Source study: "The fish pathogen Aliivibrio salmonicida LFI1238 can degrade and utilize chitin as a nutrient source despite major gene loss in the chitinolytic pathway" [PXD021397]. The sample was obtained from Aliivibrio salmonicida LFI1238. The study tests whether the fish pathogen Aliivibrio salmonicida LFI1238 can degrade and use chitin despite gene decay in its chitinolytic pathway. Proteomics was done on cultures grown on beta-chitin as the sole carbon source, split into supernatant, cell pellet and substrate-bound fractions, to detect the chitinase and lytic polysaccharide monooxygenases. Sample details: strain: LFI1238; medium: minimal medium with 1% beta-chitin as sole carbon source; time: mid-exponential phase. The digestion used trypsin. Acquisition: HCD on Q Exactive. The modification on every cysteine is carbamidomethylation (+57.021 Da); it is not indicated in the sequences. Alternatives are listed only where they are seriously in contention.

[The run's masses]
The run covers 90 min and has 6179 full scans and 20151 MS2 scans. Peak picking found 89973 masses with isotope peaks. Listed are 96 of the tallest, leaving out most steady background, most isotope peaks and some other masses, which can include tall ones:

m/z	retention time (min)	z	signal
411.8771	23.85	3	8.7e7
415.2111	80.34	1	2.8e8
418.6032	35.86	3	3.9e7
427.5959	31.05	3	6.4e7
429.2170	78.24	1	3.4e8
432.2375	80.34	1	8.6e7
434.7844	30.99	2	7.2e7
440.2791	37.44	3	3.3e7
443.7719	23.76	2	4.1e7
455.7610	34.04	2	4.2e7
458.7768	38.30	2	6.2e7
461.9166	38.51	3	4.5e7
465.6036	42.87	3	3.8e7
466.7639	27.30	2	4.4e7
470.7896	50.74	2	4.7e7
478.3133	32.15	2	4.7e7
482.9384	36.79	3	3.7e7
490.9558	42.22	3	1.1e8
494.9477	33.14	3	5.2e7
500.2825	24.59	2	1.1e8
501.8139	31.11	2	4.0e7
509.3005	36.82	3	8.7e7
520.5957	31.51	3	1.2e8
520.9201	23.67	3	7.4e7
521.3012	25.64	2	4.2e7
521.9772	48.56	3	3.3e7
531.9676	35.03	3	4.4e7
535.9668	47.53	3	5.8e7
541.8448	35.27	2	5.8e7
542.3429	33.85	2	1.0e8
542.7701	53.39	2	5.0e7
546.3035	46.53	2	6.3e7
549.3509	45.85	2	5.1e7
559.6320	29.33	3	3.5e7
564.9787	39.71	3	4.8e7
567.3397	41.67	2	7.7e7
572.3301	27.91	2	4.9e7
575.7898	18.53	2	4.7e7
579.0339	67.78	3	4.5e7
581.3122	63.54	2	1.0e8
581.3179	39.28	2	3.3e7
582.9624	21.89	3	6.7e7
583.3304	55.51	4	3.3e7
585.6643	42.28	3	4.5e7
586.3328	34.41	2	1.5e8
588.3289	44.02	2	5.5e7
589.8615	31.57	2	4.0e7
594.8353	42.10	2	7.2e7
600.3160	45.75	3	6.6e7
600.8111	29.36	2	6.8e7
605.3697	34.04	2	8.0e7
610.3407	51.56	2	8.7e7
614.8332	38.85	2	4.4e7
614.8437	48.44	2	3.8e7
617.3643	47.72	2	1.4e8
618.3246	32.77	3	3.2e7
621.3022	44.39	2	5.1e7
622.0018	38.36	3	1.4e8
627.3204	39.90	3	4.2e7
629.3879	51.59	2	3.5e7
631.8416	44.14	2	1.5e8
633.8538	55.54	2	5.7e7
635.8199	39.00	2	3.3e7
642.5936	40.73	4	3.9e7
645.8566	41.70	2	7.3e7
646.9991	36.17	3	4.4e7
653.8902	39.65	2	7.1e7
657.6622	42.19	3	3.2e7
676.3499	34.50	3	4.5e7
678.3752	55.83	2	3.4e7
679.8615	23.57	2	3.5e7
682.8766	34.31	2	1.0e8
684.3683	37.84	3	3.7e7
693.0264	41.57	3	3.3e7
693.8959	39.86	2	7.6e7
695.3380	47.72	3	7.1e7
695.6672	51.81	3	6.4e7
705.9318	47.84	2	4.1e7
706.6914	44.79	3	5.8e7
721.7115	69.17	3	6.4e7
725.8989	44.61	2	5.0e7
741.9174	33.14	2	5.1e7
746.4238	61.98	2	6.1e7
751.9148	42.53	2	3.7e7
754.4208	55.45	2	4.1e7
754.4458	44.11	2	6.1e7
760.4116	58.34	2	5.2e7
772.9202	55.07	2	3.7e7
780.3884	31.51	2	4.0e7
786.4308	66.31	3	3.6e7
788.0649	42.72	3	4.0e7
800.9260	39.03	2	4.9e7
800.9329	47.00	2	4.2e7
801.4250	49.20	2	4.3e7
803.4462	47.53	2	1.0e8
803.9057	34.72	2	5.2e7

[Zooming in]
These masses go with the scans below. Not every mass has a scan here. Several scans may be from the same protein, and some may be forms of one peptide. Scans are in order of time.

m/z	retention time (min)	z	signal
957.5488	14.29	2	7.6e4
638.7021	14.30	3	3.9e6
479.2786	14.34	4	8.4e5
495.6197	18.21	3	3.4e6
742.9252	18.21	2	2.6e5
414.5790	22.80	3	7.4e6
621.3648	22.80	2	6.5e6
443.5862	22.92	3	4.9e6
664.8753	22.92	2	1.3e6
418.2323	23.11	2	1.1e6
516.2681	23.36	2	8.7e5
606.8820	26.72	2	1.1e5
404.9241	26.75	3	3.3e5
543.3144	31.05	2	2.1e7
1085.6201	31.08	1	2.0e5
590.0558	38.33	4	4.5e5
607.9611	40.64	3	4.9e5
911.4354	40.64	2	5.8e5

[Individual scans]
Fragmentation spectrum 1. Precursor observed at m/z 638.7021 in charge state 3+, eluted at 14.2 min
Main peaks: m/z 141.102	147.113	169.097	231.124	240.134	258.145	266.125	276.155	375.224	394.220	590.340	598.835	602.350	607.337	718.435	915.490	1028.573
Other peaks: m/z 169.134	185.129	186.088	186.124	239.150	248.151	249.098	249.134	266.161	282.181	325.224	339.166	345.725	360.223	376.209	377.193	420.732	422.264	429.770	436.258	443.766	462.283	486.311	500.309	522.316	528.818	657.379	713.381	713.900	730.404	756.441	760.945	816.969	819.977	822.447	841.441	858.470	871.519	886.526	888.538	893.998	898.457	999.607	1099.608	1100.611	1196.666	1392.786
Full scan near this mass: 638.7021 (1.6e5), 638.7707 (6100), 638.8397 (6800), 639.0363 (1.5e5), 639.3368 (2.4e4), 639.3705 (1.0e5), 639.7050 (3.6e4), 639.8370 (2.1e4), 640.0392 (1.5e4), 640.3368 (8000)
Labelled peaks: 147.113 [y1 +K] | 276.155 [y2 +E] | 375.224 [y3 +V] | 602.350 [y6 +GGI] | 730.404 [y7 +Q] | 858.470 [y8 +Q] | 915.490 [y9 +G] | 1028.573 [y10 +L] | 1099.608 [y11 +A] | 1196.666 [y12 +P] | 598.835 [y12++] | 1392.786 [y14 +PV] | 760.945 [y15++ +K] | 266.161 [b2 +KH] | 394.220 [b3 +Q] | 522.316 [b4 +K] | 718.435 [b6 +PV] | 886.526 [b8 +PA] | 443.766 [b8++] | 999.607 [b9 +L] | 500.309 [b9++] | 528.818 [b10++ +G] | 713.900 [b14++] | 819.977 [b16++ +IV] | 258.145 [y2-H2O] | 713.381 [y7-NH3] | 841.441 [y8-NH3] | 420.732 [y8-H2O++] | 898.457 [y9-NH3] | 248.151 [b2-H2O] | 249.134 [b2-NH3] | 376.209 [b3-H2O] | 377.193 [b3-NH3] | 141.102 [int. PA-CO] | 169.097 [int. PA] | 185.129 [int. AL] | 186.088 [int. GQ] | 266.125 [int. HQ] | 282.181 [int. PAL] | 325.224 [int. KPV]
Match: KHQKPVPALGQQGGIVEK, probability 0.99

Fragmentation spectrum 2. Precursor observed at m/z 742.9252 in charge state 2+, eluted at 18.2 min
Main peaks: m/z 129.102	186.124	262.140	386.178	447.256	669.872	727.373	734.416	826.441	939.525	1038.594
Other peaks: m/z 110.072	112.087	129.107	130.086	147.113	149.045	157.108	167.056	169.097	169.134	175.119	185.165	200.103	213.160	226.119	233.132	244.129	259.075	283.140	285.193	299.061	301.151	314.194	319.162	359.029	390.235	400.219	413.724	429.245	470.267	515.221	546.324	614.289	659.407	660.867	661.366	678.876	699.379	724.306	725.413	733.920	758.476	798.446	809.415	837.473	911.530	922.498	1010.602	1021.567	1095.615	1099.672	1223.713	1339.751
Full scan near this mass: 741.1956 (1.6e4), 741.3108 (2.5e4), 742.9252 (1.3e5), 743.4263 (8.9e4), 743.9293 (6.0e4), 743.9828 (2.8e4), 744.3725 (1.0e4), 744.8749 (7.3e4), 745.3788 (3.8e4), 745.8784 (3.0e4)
Labelled peaks: 147.113 [y1 +K] | 262.140 [y2 +D] | 390.235 [y3 +K] | 447.256 [y4 +G] | 546.324 [y5 +V] | 659.407 [y6 +L] | 758.476 [y7 +V] | 1099.672 [y10 +EVI] | 386.178 [b3 +RND] | 515.221 [b4 +E] | 614.289 [b5 +V] | 727.373 [b6 +I] | 826.441 [b7 +V] | 413.724 [b7++] | 939.525 [b8 +L] | 470.267 [b8++] | 1038.594 [b9 +V] | 1095.615 [b10 +G] | 1223.713 [b11 +K] | 669.872 [b12++ +D] | 129.102 [y1-H2O] | 130.086 [y1-NH3] | 244.129 [y2-H2O] | 429.245 [y4-H2O] | 809.415 [b7-NH3] | 922.498 [b8-NH3] | 1021.567 [b9-NH3] | 660.867 [b12-H2O++] | 699.379 [a6] | 798.446 [a7] | 911.530 [a8] | 1010.602 [a9] | 733.920 [p-H2O++] | 734.416 [p-NH3++] | 185.165 [int. VI-CO] | 186.124 [int. GK] | 213.160 [int. VI] | 285.193 [int. VGK] | 301.151 [int. GKD] | 400.219 [int. VGKD] | 112.087 [R-NH3 immonium]
Match: RNDEVIVLVGKDK, probability 0.99

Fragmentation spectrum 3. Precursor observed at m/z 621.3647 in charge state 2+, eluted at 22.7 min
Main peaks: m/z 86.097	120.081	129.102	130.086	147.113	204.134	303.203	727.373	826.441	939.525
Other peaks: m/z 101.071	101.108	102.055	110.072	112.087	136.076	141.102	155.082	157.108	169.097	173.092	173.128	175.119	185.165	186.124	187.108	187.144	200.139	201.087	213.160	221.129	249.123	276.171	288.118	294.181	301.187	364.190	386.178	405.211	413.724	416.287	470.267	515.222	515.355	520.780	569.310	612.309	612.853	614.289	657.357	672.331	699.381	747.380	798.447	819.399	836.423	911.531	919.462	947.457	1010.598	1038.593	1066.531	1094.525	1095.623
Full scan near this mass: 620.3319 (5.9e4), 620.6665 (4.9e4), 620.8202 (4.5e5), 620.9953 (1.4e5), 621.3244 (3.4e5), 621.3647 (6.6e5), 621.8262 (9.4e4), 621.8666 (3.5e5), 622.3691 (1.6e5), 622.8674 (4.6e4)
Compared with scan 2, this peptide measures about 243.12 Da lighter. Recurring here: scan 2's b6, b7, b7++, b8, b8++, b9, b10 and y1. Moved by the same mass: that scan's y4 to 204.134 (y2 here), y5 to 303.203 (y3 here), y6 to 416.287 (y4 here), y7 to 515.355 (y5 here).
Labelled peaks: 147.113 [y1 +K] | 204.134 [y2 +G] | 303.203 [y3 +V] | 416.287 [y4 +L] | 515.355 [y5 +V] | 386.178 [b3 +RND] | 515.222 [b4 +E] | 614.289 [b5 +V] | 727.373 [b6 +I] | 364.190 [b6++] | 826.441 [b7 +V] | 413.724 [b7++] | 939.525 [b8 +L] | 470.267 [b8++] | 1038.593 [b9 +V] | 1095.623 [b10 +G] | 129.102 [y1-H2O] | 130.086 [y1-NH3] | 186.124 [y2-H2O] | 187.108 [y2-NH3] | 405.211 [b7-NH3++] | 699.381 [a6] | 798.447 [a7] | 911.531 [a8] | 1010.598 [a9] | 612.853 [p-NH3++] | 185.165 [int. VI-CO] | 213.160 [int. VI] | 86.097 [L/I immonium] | 101.108 [K immonium] | 102.055 [E immonium] | 112.087 [R-NH3 immonium]
Match: RNDEVIVLVGK, probability 0.99

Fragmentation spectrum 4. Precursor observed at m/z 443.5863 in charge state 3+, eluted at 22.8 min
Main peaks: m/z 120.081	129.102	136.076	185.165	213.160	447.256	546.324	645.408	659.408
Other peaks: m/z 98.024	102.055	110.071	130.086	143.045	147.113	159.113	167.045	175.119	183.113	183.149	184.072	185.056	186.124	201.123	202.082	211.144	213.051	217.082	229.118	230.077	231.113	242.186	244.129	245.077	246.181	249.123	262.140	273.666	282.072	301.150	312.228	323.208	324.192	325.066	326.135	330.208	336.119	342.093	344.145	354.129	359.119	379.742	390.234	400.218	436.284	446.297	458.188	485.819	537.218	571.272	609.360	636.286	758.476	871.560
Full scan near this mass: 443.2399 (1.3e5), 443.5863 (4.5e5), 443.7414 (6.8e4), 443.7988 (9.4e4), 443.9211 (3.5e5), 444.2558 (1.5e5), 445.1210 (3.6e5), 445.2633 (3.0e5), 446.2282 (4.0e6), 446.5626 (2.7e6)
Relative to scan 2, the neutral mass is about 156.10 Da lighter. The peaks in common include scan 2's y1, y2, y3, y4, y5, y6 and y7. Shifted by that mass: scan 2's b3 to 230.077 (b2 here), b4 to 359.119 (b3 here), b5 to 458.188 (b4 here), b6 to 571.272 (b5 here).
Labelled peaks: 147.113 [y1 +K] | 262.140 [y2 +D] | 390.234 [y3 +K] | 447.256 [y4 +G] | 546.324 [y5 +V] | 273.666 [y5++] | 659.408 [y6 +L] | 330.208 [y6++] | 758.476 [y7 +V] | 379.742 [y7++] | 871.560 [y8 +I] | 436.284 [y8++] | 485.819 [y9++ +V] | 230.077 [b2 +ND] | 359.119 [b3 +E] | 458.188 [b4 +V] | 571.272 [b5 +I] | 129.102 [y1-H2O] | 130.086 [y1-NH3] | 244.129 [y2-H2O] | 213.051 [b2-NH3] | 342.093 [b3-NH3] | 202.082 [a2] | 301.150 [int. GKD] | 312.228 [int. VIV] | 326.135 [int. DEV-H2O] | 344.145 [int. DEV] | 400.218 [int. VGKD] | 102.055 [E immonium]
Match: NDEVIVLVGKDK, probability 0.99

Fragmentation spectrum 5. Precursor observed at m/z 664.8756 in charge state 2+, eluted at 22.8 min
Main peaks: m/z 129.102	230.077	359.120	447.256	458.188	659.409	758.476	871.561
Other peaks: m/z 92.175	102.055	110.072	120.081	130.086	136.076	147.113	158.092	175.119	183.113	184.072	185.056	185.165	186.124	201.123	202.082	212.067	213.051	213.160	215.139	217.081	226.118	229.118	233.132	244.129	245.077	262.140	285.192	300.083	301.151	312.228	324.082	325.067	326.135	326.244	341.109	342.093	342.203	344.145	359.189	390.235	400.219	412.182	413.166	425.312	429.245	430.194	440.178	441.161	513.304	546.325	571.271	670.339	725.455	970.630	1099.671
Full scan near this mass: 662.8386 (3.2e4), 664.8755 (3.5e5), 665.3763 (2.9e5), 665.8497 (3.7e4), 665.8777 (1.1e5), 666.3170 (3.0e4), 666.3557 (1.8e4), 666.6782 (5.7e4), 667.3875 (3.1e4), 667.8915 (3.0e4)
Same neutral mass as scan 4, in a different charge state and at about the same time. The peaks in common include scan 4's y1, y2, y3, y4, y5, y6, y7 and y8.
Labelled peaks: 147.113 [y1 +K] | 262.140 [y2 +D] | 390.235 [y3 +K] | 447.256 [y4 +G] | 546.325 [y5 +V] | 659.409 [y6 +L] | 758.476 [y7 +V] | 871.561 [y8 +I] | 970.630 [y9 +V] | 1099.671 [y10 +E] | 230.077 [b2 +ND] | 359.120 [b3 +E] | 458.188 [b4 +V] | 571.271 [b5 +I] | 670.339 [b6 +V] | 129.102 [y1-H2O] | 130.086 [y1-NH3] | 244.129 [y2-H2O] | 429.245 [y4-H2O] | 212.067 [b2-H2O] | 213.051 [b2-NH3] | 341.109 [b3-H2O] | 342.093 [b3-NH3] | 440.178 [b4-H2O] | 441.161 [b4-NH3] | 202.082 [a2] | 430.194 [a4] | 185.165 [int. VI-CO] | 186.124 [int. GK] | 201.123 [int. EV-CO] | 213.160 [int. VI] | 217.081 [int. DE-CO] | 229.118 [int. EV] | 245.077 [int. DE] | 285.192 [int. VGK] | 301.151 [int. GKD] | 312.228 [int. VIV] | 326.135 [int. DEV-H2O] | 326.244 [int. IVL] | 342.203 [int. EVI] | 344.145 [int. DEV] | 400.219 [int. VGKD] | 425.312 [int. VIVL] | 102.055 [E immonium]
Match: NDEVIVLVGKDK, probability 0.99

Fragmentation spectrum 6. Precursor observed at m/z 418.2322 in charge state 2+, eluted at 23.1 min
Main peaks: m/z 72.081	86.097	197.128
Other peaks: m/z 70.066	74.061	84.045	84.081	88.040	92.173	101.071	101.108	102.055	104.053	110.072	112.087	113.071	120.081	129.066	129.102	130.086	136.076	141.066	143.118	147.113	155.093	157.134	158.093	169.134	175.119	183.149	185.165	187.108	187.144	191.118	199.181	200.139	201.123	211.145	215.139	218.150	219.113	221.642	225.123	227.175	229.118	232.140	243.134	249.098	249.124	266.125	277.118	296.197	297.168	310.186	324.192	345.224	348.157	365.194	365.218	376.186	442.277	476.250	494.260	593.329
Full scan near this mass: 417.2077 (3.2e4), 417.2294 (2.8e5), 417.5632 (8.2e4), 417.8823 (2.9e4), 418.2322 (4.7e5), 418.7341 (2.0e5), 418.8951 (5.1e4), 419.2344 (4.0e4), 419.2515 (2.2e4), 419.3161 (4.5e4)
Labelled peaks: 147.113 [y1 +K] | 218.150 [y2 +A] | 365.218 [y3 +F] | 494.260 [y4 +E] | 593.329 [y5 +V] | 297.168 [y5++] | 243.134 [b2 +EL] | 129.102 [y1-H2O] | 130.086 [y1-NH3] | 200.139 [y2-H2O] | 201.123 [y2-NH3] | 476.250 [y4-H2O] | 225.123 [b2-H2O] | 324.192 [b3-H2O] | 102.055 [a1] | 215.139 [a2] | 191.118 [int. FA-CO] | 219.113 [int. FA] | 229.118 [int. VE] | 249.124 [int. EF-CO] | 277.118 [int. EF] | 348.157 [int. EFA] | 376.186 [int. VEF] | 72.081 [V immonium] | 84.045 [E-H2O immonium] | 84.081 [K-NH3 immonium] | 86.097 [L/I immonium] | 101.108 [K immonium] | 120.081 [F immonium]
Match: ELVEFAK, probability 0.99

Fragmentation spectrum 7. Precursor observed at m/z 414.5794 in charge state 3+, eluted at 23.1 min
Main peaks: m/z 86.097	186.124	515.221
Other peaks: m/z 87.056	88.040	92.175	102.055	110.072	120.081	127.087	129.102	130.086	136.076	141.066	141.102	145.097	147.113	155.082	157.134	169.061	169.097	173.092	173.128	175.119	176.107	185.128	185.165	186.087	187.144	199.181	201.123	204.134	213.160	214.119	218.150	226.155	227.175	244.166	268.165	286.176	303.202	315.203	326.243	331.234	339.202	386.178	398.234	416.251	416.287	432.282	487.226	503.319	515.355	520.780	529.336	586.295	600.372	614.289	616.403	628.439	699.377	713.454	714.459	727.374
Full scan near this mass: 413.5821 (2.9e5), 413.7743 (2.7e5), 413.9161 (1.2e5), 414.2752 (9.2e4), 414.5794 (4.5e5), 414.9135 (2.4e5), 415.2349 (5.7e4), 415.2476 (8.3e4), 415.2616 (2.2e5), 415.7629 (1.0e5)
Same neutral mass as scan 3, in a different charge state and at about the same time. Shared peaks include that scan's b4, b5, b6, y1, y2, y3, y4 and y5.
Labelled peaks: 147.113 [y1 +K] | 204.134 [y2 +G] | 303.202 [y3 +V] | 416.287 [y4 +L] | 515.355 [y5 +V] | 628.439 [y6 +I] | 386.178 [b3 +RND] | 515.221 [b4 +E] | 614.289 [b5 +V] | 727.374 [b6 +I] | 129.102 [y1-H2O] | 130.086 [y1-NH3] | 186.124 [y2-H2O] | 286.176 [y3-NH3] | 487.226 [a4] | 586.295 [a5] | 699.377 [a6] | 185.165 [int. VI-CO] | 213.160 [int. VI] | 326.243 [int. IVL] | 86.097 [L/I immonium] | 87.056 [N immonium] | 88.040 [D immonium] | 102.055 [E immonium]
Match: RNDEVIVLVGK, probability 0.99

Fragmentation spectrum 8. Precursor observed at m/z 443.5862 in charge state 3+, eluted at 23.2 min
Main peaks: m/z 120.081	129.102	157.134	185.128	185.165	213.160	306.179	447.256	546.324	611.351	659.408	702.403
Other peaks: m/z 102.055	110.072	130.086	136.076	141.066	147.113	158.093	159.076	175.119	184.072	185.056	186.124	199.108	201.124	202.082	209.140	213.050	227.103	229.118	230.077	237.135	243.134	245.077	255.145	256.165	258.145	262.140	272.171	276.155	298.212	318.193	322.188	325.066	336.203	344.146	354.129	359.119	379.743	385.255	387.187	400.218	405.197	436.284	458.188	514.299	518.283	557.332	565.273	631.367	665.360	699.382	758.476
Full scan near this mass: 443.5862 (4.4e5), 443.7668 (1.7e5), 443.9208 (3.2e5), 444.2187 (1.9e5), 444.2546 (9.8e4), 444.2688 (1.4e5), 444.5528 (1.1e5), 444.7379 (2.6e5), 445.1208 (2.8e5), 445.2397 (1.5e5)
Same neutral mass as scan 5, at another charge and at about the same time. Shared peaks include that scan's b3, b4, y1, y2, y4, y5, y6 and y7.
Labelled peaks: 147.113 [y1 +K] | 262.140 [y2 +D] | 447.256 [y4 +GK] | 546.324 [y5 +V] | 659.408 [y6 +L] | 758.476 [y7 +V] | 379.743 [y7++] | 436.284 [y8++ +I] | 230.077 [b2 +ND] | 359.119 [b3 +E] | 458.188 [b4 +V] | 129.102 [y1-H2O] | 130.086 [y1-NH3] | 213.050 [b2-NH3] | 202.082 [a2] | 344.146 [int. DEV] | 400.218 [int. VGKD] | 102.055 [E immonium]
Match: NDEVIVLVGKDK, probability 0.99

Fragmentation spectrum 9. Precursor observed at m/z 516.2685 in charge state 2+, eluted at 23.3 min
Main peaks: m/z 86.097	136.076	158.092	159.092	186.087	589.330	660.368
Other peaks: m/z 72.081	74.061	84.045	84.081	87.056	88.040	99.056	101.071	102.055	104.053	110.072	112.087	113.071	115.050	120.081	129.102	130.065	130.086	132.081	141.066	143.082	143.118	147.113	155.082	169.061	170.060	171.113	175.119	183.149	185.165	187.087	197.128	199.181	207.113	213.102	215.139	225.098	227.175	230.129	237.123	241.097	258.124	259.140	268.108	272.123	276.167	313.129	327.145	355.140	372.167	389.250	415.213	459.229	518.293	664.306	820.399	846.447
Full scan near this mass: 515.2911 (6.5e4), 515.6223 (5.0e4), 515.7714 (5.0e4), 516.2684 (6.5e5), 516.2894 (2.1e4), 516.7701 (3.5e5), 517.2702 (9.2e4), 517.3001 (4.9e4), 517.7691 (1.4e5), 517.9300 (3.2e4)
Labelled peaks: 175.119 [y1 +R] | 276.167 [y2 +T] | 389.250 [y3 +I] | 518.293 [y4 +E] | 589.330 [y5 +A] | 660.368 [y6 +A] | 846.447 [y7 +W] | 186.087 [b2 +NA] | 372.167 [b3 +W] | 259.140 [y2-NH3] | 415.213 [y7-NH3++] | 169.061 [b2-NH3] | 355.140 [b3-NH3] | 87.056 [a1] | 158.092 [a2] | 143.082 [int. AA] | 197.128 [int. IT-H2O] | 215.139 [int. IT] | 230.129 [int. AW-CO] | 258.124 [int. AW] | 272.123 [int. AAE] | 74.061 [T immonium] | 84.045 [E-H2O immonium] | 86.097 [L/I immonium] | 102.055 [E immonium] | 112.087 [R-NH3 immonium] | 159.092 [W immonium]
Match: NAWAAEITR, probability 0.99

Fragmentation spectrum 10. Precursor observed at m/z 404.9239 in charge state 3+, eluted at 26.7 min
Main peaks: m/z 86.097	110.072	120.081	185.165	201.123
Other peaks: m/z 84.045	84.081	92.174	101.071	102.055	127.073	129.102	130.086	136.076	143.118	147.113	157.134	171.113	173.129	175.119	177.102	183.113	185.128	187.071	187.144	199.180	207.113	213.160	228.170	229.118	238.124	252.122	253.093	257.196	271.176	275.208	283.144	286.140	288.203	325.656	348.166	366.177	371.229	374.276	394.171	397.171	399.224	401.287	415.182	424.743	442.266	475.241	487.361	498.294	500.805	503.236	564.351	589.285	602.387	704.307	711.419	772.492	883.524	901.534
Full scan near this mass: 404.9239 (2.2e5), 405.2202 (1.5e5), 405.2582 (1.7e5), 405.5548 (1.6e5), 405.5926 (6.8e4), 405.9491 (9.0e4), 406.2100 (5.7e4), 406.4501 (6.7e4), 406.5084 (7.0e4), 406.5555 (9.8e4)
Labelled peaks: 147.113 [y1 +K] | 275.208 [y2 +K] | 374.276 [y3 +V] | 487.361 [y4 +L] | 602.387 [y5 +N[+0.9840]] | 772.492 [y7 +GI] | 901.534 [y8 +E] | 500.805 [y9++ +V] | 213.160 [b2 +VI] | 498.294 [b5 +VEG] | 129.102 [y1-H2O] | 130.086 [y1-NH3] | 257.196 [y2-H2O] | 883.524 [y8-H2O] | 442.266 [y8-H2O++] | 185.165 [a2] | 143.118 [int. GI-CO] | 171.113 [int. GI] | 187.071 [int. EG] | 201.123 [int. VE-CO] | 228.170 [int. VK] | 229.118 [int. VE] | 286.140 [int. VEG] | 399.224 [int. IVEG] | 415.182 [int. EGIN[+0.9840]] | 84.045 [E-H2O immonium] | 84.081 [K-NH3 immonium] | 86.097 [L/I immonium] | 102.055 [E immonium]
Match: VIVEGIN[+0.9840]LVKK, probability 0.99

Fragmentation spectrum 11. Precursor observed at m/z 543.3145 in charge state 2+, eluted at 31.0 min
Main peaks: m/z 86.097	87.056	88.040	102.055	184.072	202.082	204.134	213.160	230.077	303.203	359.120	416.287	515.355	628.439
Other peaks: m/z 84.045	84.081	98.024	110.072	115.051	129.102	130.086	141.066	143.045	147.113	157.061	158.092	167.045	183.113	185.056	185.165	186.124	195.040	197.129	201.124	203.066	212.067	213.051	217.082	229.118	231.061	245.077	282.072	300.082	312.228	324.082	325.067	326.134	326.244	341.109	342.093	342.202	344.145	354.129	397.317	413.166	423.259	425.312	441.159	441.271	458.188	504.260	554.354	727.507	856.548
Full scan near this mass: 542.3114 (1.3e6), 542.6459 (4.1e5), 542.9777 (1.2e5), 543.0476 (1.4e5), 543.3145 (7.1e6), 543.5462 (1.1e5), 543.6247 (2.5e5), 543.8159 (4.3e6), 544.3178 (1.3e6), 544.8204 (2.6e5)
Against scan 3, the neutral mass is about 156.10 Da lighter. The peaks in common include scan 3's y1, y2, y3, y4 and y5. Moved by the same mass: scan 3's b3 to 230.077 (b2 here), b4 to 359.120 (b3 here), b5 to 458.188 (b4 here).
Labelled peaks: 147.113 [y1 +K] | 204.134 [y2 +G] | 303.203 [y3 +V] | 416.287 [y4 +L] | 515.355 [y5 +V] | 628.439 [y6 +I] | 727.507 [y7 +V] | 856.548 [y8 +E] | 230.077 [b2 +ND] | 359.120 [b3 +E] | 458.188 [b4 +V] | 129.102 [y1-H2O] | 130.086 [y1-NH3] | 186.124 [y2-H2O] | 212.067 [b2-H2O] | 213.051 [b2-NH3] | 341.109 [b3-H2O] | 342.093 [b3-NH3] | 441.159 [b4-NH3] | 87.056 [a1] | 202.082 [a2] | 185.165 [int. VI-CO] | 201.124 [int. EV-CO] | 213.160 [int. VI] | 217.082 [int. DE-CO] | 229.118 [int. EV] | 245.077 [int. DE] | 312.228 [int. VIV] | 326.134 [int. DEV-H2O] | 326.244 [int. IVL] | 342.202 [int. EVI] | 344.145 [int. DEV] | 425.312 [int. VIVL] | 441.271 [int. EVIV] | 84.045 [E-H2O immonium] | 84.081 [K-NH3 immonium] | 86.097 [L/I immonium] | 88.040 [D immonium] | 102.055 [E immonium]
Match: NDEVIVLVGK, probability 0.99

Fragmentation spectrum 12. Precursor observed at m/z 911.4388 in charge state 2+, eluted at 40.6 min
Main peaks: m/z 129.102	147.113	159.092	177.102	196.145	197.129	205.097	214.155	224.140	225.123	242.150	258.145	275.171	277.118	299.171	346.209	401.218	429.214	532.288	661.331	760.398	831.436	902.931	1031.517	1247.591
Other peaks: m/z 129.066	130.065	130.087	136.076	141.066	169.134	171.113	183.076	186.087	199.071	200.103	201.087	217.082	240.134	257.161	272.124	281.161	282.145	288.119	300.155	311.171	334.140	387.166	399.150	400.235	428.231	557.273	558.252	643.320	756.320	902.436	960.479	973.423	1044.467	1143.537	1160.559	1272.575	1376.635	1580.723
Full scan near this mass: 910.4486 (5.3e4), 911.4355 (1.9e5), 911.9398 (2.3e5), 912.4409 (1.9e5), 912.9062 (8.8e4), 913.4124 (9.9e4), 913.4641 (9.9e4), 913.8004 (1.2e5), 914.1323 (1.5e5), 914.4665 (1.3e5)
Labelled peaks: 147.113 [y1 +K] | 275.171 [y2 +Q] | 346.209 [y3 +A] | 532.288 [y4 +W] | 661.331 [y5 +E] | 760.398 [y6 +V] | 831.436 [y7 +A] | 960.479 [y8 +E] | 1031.517 [y9 +A] | 1160.559 [y10 +E] | 1247.591 [y11 +S] | 1376.635 [y12 +E] | 1580.723 [y14 +GF] | 242.150 [b2 +QL] | 299.171 [b3 +G] | 129.102 [y1-H2O] | 130.087 [y1-NH3] | 257.161 [y2-H2O] | 258.145 [y2-NH3] | 643.320 [y5-H2O] | 224.140 [b2-H2O] | 225.123 [b2-NH3] | 281.161 [b3-H2O] | 282.145 [b3-NH3] | 428.231 [b4-H2O] | 429.214 [b4-NH3] | 557.273 [b5-H2O] | 558.252 [b5-NH3] | 973.423 [b9-H2O] | 1044.467 [b10-H2O] | 1143.537 [b11-H2O] | 1272.575 [b12-H2O] | 214.155 [a2] | 902.436 [p-H2O++] | 902.931 [p-NH3++] | 171.113 [int. LG] | 177.102 [int. GF-CO] | 183.076 [int. EA-H2O] | 199.071 [int. ES-H2O] | 200.103 [int. AQ] | 201.087 [int. EA] | 205.097 [int. GF] | 217.082 [int. ES] | 272.124 [int. AEA] | 277.118 [int. FE] | 288.119 [int. SEA] | 300.155 [int. EAV] | 334.140 [int. GFE] | 387.166 [int. EWA] | 159.092 [W immonium]
Match: QLGFESEAEAVEWAQK, probability 0.99

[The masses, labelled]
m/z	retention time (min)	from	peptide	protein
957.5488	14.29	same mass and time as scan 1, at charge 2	KHQKPVPALGQQGGIVEK	rplX
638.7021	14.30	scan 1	KHQKPVPALGQQGGIVEK	rplX
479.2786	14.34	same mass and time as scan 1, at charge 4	KHQKPVPALGQQGGIVEK	rplX
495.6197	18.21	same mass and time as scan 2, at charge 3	RNDEVIVLVGKDK	rplX
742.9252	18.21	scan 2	RNDEVIVLVGKDK	rplX
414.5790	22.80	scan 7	RNDEVIVLVGK	rplX
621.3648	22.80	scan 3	RNDEVIVLVGK	rplX
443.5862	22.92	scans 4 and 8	NDEVIVLVGKDK	rplX
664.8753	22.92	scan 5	NDEVIVLVGKDK	rplX
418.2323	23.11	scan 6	ELVEFAK	DUF3622 domain-containing protein (B6EH14)
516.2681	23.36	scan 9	NAWAAEITR	DUF3622 domain-containing protein (B6EH14)
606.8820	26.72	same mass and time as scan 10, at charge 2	VIVEGIN[+0.9840]LVKK	rplX
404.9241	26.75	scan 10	VIVEGIN[+0.9840]LVKK	rplX
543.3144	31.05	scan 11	NDEVIVLVGK	rplX
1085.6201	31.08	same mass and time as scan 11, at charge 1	NDEVIVLVGK	rplX
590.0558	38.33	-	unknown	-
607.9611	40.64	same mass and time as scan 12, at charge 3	QLGFESEAEAVEWAQK	DUF3622 domain-containing protein (B6EH14)
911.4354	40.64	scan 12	QLGFESEAEAVEWAQK	DUF3622 domain-containing protein (B6EH14)

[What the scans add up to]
- Scans 1, 2, 3, 4, 5, 7, 8, 10 and 11: 6 peptides of Large ribosomal subunit protein uL24 (rplX, B6EPT6). These scans cover residues 7-19 and 34-61 of its 105 residues.
- Scans 6, 9 and 12: 3 peptides of DUF3622 domain-containing protein (VSAL_I0756, B6EH14). These scans cover residues 13-21 and 34-56 of its 108 residues.